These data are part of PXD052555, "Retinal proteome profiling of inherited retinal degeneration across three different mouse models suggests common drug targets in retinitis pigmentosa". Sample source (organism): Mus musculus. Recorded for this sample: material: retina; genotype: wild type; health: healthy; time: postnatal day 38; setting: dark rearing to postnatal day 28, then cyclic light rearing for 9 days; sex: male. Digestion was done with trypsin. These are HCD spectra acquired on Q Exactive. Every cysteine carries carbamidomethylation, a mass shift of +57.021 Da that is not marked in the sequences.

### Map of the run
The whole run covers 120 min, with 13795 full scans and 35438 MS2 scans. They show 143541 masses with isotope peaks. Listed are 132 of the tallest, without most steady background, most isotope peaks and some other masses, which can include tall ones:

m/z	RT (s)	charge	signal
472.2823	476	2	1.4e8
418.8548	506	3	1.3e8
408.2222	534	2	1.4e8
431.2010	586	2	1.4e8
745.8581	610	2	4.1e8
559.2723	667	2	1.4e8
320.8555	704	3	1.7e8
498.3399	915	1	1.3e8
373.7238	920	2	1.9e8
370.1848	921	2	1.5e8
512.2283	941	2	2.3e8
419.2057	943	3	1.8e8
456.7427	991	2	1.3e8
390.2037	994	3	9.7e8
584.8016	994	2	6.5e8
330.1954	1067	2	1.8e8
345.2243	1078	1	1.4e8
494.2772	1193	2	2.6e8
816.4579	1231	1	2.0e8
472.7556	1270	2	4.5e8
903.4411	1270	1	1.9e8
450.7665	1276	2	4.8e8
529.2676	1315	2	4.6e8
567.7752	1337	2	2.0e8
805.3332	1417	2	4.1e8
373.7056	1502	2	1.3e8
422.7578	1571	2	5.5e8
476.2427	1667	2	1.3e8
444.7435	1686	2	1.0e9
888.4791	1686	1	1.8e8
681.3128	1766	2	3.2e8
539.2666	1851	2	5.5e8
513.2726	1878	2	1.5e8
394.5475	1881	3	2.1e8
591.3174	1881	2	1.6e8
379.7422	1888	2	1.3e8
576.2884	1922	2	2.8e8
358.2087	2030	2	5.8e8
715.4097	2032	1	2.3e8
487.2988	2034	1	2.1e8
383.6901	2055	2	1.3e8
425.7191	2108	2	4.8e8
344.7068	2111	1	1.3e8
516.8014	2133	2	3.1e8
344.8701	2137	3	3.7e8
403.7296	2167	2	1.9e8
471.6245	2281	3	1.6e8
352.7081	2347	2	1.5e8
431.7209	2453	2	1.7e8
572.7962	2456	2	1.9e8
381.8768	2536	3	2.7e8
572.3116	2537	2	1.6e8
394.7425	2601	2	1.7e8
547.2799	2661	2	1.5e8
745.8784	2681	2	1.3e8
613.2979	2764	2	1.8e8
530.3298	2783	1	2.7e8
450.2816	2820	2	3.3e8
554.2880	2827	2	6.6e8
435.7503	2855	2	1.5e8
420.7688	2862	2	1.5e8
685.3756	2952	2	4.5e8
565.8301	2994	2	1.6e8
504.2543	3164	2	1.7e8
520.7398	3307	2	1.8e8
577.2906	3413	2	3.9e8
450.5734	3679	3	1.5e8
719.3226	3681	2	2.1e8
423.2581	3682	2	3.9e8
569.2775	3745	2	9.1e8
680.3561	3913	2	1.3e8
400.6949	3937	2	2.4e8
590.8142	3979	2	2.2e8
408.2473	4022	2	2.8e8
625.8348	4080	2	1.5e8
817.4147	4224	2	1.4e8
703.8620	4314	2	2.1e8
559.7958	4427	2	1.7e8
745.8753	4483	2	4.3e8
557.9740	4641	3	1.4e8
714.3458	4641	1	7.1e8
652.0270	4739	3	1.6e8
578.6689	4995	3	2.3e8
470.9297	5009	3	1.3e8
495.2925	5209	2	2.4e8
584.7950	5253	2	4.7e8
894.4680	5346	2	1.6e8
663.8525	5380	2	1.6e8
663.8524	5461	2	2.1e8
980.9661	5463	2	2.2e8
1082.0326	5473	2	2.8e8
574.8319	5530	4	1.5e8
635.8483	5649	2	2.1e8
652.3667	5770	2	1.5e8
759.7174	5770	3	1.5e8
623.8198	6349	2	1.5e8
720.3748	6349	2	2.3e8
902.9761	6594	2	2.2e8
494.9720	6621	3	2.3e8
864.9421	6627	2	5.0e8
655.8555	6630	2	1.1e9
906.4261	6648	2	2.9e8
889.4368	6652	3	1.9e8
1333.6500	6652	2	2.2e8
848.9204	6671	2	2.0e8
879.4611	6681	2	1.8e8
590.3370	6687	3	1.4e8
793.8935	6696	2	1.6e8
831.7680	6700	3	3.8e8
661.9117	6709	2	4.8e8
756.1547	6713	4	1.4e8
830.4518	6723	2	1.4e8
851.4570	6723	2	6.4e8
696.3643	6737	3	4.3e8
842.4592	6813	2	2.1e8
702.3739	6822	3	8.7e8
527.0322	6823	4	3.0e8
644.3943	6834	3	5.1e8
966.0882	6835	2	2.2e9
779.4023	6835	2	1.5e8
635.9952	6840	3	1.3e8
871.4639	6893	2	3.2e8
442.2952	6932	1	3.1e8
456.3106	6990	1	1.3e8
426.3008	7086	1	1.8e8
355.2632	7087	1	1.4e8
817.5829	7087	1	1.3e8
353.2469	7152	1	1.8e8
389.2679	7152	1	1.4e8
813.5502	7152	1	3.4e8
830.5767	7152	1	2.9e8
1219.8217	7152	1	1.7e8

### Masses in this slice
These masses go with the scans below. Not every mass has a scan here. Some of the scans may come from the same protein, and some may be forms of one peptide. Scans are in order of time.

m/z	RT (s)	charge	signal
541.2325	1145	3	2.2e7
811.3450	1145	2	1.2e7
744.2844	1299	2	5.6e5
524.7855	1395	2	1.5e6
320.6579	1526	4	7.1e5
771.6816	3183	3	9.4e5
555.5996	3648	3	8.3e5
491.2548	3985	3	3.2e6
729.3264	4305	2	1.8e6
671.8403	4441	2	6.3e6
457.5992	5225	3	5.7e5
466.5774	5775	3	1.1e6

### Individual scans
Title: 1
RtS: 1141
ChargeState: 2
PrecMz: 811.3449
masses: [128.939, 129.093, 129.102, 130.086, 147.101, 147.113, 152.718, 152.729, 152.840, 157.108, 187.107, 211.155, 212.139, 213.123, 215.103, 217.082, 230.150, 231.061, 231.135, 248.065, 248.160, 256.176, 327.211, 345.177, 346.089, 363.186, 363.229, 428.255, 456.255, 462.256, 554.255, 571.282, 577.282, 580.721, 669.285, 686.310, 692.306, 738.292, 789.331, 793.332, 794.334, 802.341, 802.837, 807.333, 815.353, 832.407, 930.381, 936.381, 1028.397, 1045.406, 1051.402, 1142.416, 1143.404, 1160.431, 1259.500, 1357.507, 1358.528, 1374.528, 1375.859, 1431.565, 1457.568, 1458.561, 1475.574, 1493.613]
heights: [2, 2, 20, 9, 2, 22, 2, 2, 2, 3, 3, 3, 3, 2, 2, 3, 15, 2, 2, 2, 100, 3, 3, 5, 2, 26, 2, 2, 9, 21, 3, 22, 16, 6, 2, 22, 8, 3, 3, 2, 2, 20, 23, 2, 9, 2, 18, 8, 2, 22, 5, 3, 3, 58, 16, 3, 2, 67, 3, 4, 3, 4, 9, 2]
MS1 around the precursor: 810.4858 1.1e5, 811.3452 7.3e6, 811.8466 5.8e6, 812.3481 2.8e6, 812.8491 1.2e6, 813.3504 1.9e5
Candidate sequences:
- RVAEDDEDDDVDTK (almost certain)
Protein: Prothymosin alpha (Ptma, P26350)
Ions assigned: {"129.102": "y1-H2O", "130.086": "y1-NH3", "147.113": "y1", "187.107": "DV-CO internal", "215.103": "DV internal", "217.082": "DT internal", "230.150": "y2-H2O", "231.061": "DD internal", "231.135": "y2-NH3", "248.160": "y2", "256.176": "b2", "327.211": "b3", "345.177": "y3-H2O", "346.089": "DDD internal", "363.186": "y3", "456.255": "b4", "462.256": "y4", "554.255": "b5-NH3", "571.282": "b5", "577.282": "y5", "580.721": "b10 2+", "669.285": "b6-NH3", "686.310": "b6", "692.306": "y6", "738.292": "b13 2+", "789.331": "y7-H2O", "802.341": "precursor-H2O 2+", "802.837": "precursor-NH3 2+", "807.333": "y7", "815.353": "b7", "930.381": "b8", "936.381": "y8", "1045.406": "b9", "1051.402": "y9", "1142.416": "b10-H2O", "1143.404": "b10-NH3", "1160.431": "b10", "1259.500": "b11", "1357.507": "b12-NH3", "1374.528": "b12", "1457.568": "b13-H2O", "1458.561": "b13-NH3", "1475.574": "b13"}

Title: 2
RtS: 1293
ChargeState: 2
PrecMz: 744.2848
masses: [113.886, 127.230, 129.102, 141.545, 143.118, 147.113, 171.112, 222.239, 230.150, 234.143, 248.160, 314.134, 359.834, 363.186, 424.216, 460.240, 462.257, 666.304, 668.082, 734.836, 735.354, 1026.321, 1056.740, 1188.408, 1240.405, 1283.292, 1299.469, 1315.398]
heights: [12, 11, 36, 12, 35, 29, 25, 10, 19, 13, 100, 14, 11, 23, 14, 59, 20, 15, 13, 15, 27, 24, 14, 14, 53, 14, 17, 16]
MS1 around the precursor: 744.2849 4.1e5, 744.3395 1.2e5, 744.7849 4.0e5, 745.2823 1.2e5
Against scan 1, this peptide measures about 134.12 Da lighter. Recurring here: that scan's y1, y2, y3 and y4. Moved by the same mass: that scan's b10 to 1026.321 (b9 here), b12 to 1240.405 (b11 here).
Candidate sequences:
- VAEDDEDDDVDTK with a sodium ion in place of a proton (+21.982 Da); the site is not settled (highly likely)
Protein: Prothymosin alpha (Ptma, P26350)
Ions assigned: {"129.102": "y1-H2O", "143.118": "a2", "147.113": "y1", "171.112": "b2", "230.150": "y2-H2O", "248.160": "y2", "363.186": "y3", "462.257": "y4", "1026.321": "b9", "1188.408": "y10", "1240.405": "b11"}

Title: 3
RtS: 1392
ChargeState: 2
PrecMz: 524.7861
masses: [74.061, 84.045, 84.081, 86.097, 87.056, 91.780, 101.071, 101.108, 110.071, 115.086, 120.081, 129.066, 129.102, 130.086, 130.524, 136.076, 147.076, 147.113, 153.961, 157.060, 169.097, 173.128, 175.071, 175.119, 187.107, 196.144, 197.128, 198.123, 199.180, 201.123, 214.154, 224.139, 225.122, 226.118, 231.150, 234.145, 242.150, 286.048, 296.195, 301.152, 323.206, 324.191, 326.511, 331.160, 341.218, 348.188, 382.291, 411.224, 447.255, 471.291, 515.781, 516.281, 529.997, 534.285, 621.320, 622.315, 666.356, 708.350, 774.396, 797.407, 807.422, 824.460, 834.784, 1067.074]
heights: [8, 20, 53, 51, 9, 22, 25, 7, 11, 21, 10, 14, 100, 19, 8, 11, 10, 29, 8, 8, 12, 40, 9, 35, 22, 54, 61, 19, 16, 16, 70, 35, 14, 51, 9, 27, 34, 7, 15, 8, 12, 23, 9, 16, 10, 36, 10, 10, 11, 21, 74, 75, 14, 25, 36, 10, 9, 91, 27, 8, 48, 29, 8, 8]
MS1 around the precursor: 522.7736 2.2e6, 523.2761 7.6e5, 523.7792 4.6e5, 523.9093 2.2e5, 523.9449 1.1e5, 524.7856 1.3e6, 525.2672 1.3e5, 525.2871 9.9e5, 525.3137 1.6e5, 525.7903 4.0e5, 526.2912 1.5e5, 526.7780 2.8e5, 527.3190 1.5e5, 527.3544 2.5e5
Candidate sequences:
- QLVSSSVNSK (almost certain)
Protein: Cdc42 effector protein 4 (Cdc42ep4, Q9JM96)
Ions assigned: {"84.045": "Q-NH3 immonium", "84.081": "K-NH3 immonium", "86.097": "L/I immonium", "87.056": "N immonium", "101.071": "a1", "101.108": "K immonium", "129.102": "y1-H2O", "130.086": "y1-NH3", "147.076": "SS-CO internal", "147.113": "y1", "157.060": "SS-H2O internal", "169.097": "VS-H2O internal", "175.071": "SS internal", "187.107": "VS internal", "214.154": "a2", "224.139": "b2-H2O", "225.122": "b2-NH3", "234.145": "y2", "242.150": "b2", "301.152": "SVN internal", "323.206": "b3-H2O", "324.191": "b3-NH3", "331.160": "y3-NH3", "341.218": "b3", "348.188": "y3", "411.224": "b4-NH3", "447.255": "y4", "515.781": "precursor-H2O 2+", "516.281": "precursor-H2O 2+ M+1", "534.285": "y5", "621.320": "y6", "708.350": "y7", "797.407": "b8-H2O", "807.422": "y8"}

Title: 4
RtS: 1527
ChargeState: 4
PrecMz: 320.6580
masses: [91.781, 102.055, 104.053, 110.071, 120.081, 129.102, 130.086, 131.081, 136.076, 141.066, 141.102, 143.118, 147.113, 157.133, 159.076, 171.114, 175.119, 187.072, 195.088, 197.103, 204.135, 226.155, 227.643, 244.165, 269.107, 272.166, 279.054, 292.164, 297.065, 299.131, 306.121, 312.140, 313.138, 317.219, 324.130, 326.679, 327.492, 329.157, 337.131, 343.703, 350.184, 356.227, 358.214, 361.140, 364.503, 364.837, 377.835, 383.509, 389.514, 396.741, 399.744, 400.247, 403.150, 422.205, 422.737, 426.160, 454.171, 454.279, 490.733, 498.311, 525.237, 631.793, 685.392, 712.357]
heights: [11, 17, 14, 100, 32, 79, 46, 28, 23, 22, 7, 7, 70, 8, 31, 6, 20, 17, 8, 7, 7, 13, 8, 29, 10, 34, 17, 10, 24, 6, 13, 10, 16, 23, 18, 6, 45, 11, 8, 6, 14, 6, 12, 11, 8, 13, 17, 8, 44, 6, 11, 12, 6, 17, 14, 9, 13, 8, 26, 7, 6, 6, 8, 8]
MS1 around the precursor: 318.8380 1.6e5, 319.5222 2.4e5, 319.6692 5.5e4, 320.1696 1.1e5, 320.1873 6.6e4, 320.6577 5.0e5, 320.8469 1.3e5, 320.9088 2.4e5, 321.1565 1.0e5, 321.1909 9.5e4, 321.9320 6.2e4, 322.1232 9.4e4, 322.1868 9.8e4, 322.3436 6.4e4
Candidate sequences:
- IGEHMEEHGIK (almost certain)
Protein: Thioredoxin reductase 1, cytoplasmic (Txnrd1, Q9JMH6)
Ions assigned: {"102.055": "E immonium", "104.053": "M immonium", "110.071": "H immonium", "129.102": "y1-H2O", "130.086": "y1-NH3", "143.118": "a2", "147.113": "y1", "171.114": "b2", "227.643": "y4 2+", "292.164": "y5 2+", "306.121": "GEH-H2O internal", "317.219": "y3", "324.130": "GEH internal", "327.492": "y8 3+", "389.514": "y10 3+", "422.205": "y7 2+", "454.279": "y4", "490.733": "y8 2+", "712.357": "y6"}

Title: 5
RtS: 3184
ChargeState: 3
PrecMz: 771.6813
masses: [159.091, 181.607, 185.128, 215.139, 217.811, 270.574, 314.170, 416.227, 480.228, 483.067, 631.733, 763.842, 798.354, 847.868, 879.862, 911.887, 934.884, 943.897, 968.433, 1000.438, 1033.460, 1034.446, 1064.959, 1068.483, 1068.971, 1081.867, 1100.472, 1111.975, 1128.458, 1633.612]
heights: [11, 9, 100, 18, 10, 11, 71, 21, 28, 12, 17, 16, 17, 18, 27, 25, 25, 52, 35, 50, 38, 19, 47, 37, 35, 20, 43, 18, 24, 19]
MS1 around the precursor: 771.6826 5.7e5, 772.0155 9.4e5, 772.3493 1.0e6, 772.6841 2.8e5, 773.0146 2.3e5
Candidate sequences:
- IAELEEERSQGSTSNSDWM[Oxidation]K (highly likely)
Protein: Microtubule-associated protein 1B (Map1b, P14873)
Ions assigned: {"159.091": "W immonium", "185.128": "b2", "314.170": "b3", "416.227": "y3-CH4SO", "480.228": "y3", "934.884": "y16-H2O 2+", "943.897": "y16 2+", "968.433": "y17-CH4SO 2+", "1000.438": "y17 2+", "1064.959": "y18 2+", "1068.483": "y19-CH4SO 2+", "1100.472": "y19 2+", "1128.458": "y10"}

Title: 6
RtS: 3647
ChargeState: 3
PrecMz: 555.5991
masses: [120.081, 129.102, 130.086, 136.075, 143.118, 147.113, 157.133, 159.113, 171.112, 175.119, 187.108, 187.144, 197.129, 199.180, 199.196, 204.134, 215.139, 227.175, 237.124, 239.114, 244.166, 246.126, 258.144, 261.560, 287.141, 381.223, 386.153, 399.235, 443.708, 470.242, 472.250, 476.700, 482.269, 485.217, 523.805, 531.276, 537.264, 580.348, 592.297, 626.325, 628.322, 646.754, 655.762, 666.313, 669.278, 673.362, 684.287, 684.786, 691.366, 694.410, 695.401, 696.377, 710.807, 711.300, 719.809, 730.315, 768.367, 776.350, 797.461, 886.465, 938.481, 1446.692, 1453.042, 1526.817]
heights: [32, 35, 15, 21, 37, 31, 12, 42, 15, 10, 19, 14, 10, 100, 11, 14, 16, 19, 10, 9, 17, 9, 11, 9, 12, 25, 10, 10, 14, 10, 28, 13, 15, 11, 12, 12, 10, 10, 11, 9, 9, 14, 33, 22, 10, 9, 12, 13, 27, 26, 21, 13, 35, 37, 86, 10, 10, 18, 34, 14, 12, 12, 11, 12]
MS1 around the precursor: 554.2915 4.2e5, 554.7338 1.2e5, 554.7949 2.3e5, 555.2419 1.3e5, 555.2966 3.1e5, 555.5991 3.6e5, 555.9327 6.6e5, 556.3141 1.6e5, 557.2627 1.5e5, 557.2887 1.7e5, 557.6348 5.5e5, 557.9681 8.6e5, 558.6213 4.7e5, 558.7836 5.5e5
Candidate sequences:
- LIASVADDEAAVPNNK plus a calcium ion in place of two protons (+37.947 Da), site not determined (about even)
- THM[Oxidation]VVSNTLEDFQK (less likely)
Protein: L-lactate dehydrogenase B chain (Ldhb, P16125), if the peptide is right
Ions assigned for the leading candidate: {"129.102": "y1-H2O", "130.086": "y1-NH3", "147.113": "y1", "199.180": "a2", "227.175": "b2", "258.144": "ASV internal", "472.250": "y4", "684.287": "y13 2+", "684.786": "y13 2+ M+1", "710.807": "y14-H2O 2+", "711.300": "y14-NH3 2+", "719.809": "y14 2+", "776.350": "y15 2+"}

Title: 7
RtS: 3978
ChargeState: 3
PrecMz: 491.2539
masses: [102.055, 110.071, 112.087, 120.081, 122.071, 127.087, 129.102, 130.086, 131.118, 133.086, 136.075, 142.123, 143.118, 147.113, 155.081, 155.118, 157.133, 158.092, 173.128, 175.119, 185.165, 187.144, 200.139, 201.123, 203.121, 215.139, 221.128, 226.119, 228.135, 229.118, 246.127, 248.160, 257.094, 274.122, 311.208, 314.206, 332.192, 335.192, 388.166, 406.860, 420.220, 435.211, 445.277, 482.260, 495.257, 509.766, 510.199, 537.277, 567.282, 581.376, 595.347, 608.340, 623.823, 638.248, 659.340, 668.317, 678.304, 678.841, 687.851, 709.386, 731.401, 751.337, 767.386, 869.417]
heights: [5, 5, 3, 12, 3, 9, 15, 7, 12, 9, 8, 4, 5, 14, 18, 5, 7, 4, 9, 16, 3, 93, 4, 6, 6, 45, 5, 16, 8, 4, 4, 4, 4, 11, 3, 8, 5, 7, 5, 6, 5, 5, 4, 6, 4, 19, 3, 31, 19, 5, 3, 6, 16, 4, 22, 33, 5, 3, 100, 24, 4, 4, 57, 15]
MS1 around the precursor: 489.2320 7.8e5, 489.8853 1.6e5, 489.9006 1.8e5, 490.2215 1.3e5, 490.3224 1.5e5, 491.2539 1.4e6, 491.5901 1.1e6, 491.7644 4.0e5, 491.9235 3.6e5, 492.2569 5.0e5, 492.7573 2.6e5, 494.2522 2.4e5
Candidate sequences:
- PGALDAIREETGSR (almost certain)
Protein: Reticulon-1 (Rtn1, Q8K0T0)
Ions assigned: {"102.055": "E immonium", "112.087": "R-NH3 immonium", "127.087": "a2", "155.081": "b2", "158.092": "y1-NH3", "175.119": "y1", "226.119": "b3", "420.220": "y4", "509.766": "y9 2+", "567.282": "y10 2+", "623.823": "y11 2+", "659.340": "y12 2+", "678.304": "y6", "678.841": "y13-H2O 2+", "687.851": "y13 2+"}

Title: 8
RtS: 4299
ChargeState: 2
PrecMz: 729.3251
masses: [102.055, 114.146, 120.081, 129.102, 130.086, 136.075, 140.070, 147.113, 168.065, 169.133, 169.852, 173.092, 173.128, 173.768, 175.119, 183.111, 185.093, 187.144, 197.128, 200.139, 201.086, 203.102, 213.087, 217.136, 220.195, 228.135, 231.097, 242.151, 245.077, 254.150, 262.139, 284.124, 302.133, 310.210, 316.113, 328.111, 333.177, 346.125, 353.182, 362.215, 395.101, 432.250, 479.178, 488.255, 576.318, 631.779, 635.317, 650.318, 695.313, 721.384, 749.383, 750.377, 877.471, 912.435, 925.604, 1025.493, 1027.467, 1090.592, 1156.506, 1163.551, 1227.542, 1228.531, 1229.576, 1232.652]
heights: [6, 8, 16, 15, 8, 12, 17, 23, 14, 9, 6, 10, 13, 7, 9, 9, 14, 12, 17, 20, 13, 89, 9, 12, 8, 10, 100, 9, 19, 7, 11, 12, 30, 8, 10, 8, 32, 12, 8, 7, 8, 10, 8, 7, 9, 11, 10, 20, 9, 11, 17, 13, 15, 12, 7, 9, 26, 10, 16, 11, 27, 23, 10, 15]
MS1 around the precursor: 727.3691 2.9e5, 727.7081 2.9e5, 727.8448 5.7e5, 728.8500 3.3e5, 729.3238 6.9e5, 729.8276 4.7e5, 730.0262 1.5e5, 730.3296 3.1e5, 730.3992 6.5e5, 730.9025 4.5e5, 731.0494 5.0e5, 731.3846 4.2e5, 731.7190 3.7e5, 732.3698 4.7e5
Candidate sequences:
- TEAEDYVM[Oxidation]AVADK (almost certain)
Protein: Microtubule-associated protein 1B (Map1b, P14873)
Ions assigned: {"102.055": "E immonium", "129.102": "y1-H2O", "130.086": "y1-NH3", "136.075": "Y immonium", "147.113": "y1", "173.092": "EA-CO internal", "201.086": "EA internal", "203.102": "a2", "213.087": "b2-H2O", "231.097": "b2", "242.151": "AVA internal", "245.077": "ED internal", "262.139": "y2", "284.124": "b3-H2O", "302.133": "b3", "316.113": "AED internal", "333.177": "y3", "432.250": "y4", "479.178": "AEDY internal", "650.318": "y6", "749.383": "y7", "912.435": "y8", "1027.467": "y9", "1156.506": "y10", "1163.551": "y11-CH4SO", "1227.542": "y11"}

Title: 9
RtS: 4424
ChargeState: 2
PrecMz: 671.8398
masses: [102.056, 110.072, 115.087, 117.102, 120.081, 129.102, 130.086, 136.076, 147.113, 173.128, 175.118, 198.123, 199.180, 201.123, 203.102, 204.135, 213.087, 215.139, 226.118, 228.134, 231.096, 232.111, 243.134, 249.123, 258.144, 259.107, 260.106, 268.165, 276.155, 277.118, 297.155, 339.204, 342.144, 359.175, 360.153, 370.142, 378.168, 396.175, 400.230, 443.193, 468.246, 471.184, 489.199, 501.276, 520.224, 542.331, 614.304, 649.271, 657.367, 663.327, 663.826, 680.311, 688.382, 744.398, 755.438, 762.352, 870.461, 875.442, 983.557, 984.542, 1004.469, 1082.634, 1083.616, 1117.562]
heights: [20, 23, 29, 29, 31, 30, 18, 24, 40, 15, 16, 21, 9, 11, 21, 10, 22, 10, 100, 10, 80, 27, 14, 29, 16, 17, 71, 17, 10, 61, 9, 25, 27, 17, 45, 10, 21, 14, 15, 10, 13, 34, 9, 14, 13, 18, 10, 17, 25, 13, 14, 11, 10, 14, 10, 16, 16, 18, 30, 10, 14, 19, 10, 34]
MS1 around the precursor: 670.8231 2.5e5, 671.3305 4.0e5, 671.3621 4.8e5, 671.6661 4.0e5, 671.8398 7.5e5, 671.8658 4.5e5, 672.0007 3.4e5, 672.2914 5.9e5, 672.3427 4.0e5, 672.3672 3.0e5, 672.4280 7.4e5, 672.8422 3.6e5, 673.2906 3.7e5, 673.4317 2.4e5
Candidate sequences:
- PQLELIEDEEK (almost certain)
Protein: Microtubule-associated protein 1B (Map1b, P14873)
Ions assigned: {"102.056": "E immonium", "129.102": "y1-H2O", "130.086": "y1-NH3", "147.113": "y1", "198.123": "a2", "226.118": "b2", "258.144": "y2-H2O", "276.155": "y2", "339.204": "b3", "468.246": "b4", "520.224": "y4", "614.304": "y10-H2O 2+", "649.271": "y5", "663.327": "precursor-NH3 2+", "663.826": "precursor-NH3 2+ M+1", "762.352": "y6", "875.442": "y7", "1004.469": "y8", "1117.562": "y9"}

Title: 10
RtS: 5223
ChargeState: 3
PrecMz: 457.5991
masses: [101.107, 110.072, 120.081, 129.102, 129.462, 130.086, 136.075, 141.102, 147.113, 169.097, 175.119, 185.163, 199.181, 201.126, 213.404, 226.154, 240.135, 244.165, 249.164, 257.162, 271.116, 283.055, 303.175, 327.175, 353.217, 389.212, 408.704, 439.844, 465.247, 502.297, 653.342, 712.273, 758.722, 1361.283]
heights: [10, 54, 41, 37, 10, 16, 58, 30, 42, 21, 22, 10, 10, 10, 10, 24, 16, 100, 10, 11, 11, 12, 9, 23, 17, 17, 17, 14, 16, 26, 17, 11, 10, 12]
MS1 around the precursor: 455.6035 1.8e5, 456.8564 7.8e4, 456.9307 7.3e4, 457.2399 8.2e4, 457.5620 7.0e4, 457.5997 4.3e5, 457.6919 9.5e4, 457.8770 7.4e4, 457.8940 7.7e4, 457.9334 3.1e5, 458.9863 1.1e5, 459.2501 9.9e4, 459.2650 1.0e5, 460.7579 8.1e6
Candidate sequences:
- PAALYHYLVVPK (almost certain)
Protein: Adenosine 5'-monophosphoramidase HINT3 (Hint3, Q9CPS6)
Ions assigned: {"101.107": "K immonium", "110.072": "H immonium", "129.102": "y1-H2O", "130.086": "y1-NH3", "136.075": "Y immonium", "141.102": "a2", "147.113": "y1", "169.097": "b2", "226.154": "y2-H2O", "240.135": "b3", "244.165": "y2", "327.175": "b6 2+", "353.217": "b4", "408.704": "b7 2+", "465.247": "b8 2+", "653.342": "b6"}

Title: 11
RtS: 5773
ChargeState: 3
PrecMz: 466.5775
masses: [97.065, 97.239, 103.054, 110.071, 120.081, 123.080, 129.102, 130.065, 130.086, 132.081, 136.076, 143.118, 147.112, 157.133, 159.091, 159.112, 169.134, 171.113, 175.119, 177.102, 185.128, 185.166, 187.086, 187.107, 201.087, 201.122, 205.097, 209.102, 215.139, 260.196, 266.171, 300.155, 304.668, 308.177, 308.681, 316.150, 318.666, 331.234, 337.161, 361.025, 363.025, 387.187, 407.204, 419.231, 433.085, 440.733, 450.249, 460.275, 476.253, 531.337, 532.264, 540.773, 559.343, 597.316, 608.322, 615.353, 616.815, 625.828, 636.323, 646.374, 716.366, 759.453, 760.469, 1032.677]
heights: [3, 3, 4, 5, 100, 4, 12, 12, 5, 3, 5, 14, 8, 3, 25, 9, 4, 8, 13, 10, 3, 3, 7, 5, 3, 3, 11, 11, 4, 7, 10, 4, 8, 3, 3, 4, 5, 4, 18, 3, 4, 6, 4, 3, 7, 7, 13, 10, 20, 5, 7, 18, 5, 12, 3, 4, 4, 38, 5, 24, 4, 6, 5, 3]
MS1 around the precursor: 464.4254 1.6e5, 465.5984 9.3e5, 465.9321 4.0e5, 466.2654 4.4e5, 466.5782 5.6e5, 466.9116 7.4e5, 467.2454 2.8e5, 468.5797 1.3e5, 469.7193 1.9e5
Candidate sequences:
- FGLEAFSDSLRR (almost certain)
Protein: Retinol dehydrogenase 5 (Rdh5, O55240)
Ions assigned: {"120.081": "F immonium", "143.118": "GL-CO internal", "171.113": "GL internal", "175.119": "y1", "177.102": "a2", "187.086": "b2-H2O", "201.087": "EA internal", "201.122": "SL internal", "205.097": "b2", "266.171": "y4 2+", "300.155": "GLE internal", "316.150": "DSL internal", "440.733": "y7 2+", "476.253": "y8 2+", "531.337": "y4", "532.264": "y9-NH3 2+", "540.773": "y9 2+", "597.316": "y10 2+", "616.815": "y11-H2O 2+", "625.828": "y11 2+", "716.366": "y6-NH3"}
Probably co-isolated: AHQLWLSVEALK [z=3] - y1 147.112, b2 209.102, y2 260.196, y3 331.234, b3 337.161, b4 450.249, y4 460.275, y5 559.343, b5 636.323, y6 646.374

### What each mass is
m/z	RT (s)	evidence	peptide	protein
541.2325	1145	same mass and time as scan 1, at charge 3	RVAEDDEDDDVDTK	Ptma
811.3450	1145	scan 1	RVAEDDEDDDVDTK	Ptma
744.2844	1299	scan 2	VAEDDEDDDVDTK with a sodium ion in place of a proton (+21.982 Da) (unlocalised)	Ptma
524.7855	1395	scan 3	QLVSSSVNSK	Cdc42ep4
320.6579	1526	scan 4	IGEHMEEHGIK	Txnrd1
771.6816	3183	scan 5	IAELEEERSQGSTSNSDWM[Oxidation]K	Map1b
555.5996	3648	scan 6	LIASVADDEAAVPNNK with a calcium ion in place of two protons (+37.947 Da) (unlocalised) (only a guess)	Ldhb, if the peptide is right
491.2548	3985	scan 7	PGALDAIREETGSR	Rtn1
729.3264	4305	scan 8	TEAEDYVM[Oxidation]AVADK	Map1b
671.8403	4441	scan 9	PQLELIEDEEK	Map1b
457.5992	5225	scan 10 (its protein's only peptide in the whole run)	PAALYHYLVVPK	Hint3 (rests on one peptide)
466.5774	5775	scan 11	FGLEAFSDSLRR	Rdh5

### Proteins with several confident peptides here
- Scans 1 and 2: 2 peptides of Prothymosin alpha (Ptma, P26350). These scans cover residues 90-103 of its 111 residues.
- Scans 5, 8 and 9: 3 peptides of Microtubule-associated protein 1B (Map1b, P14873). These scans cover residues 328-347, 853-863 and 1036-1048 of its 2464 residues.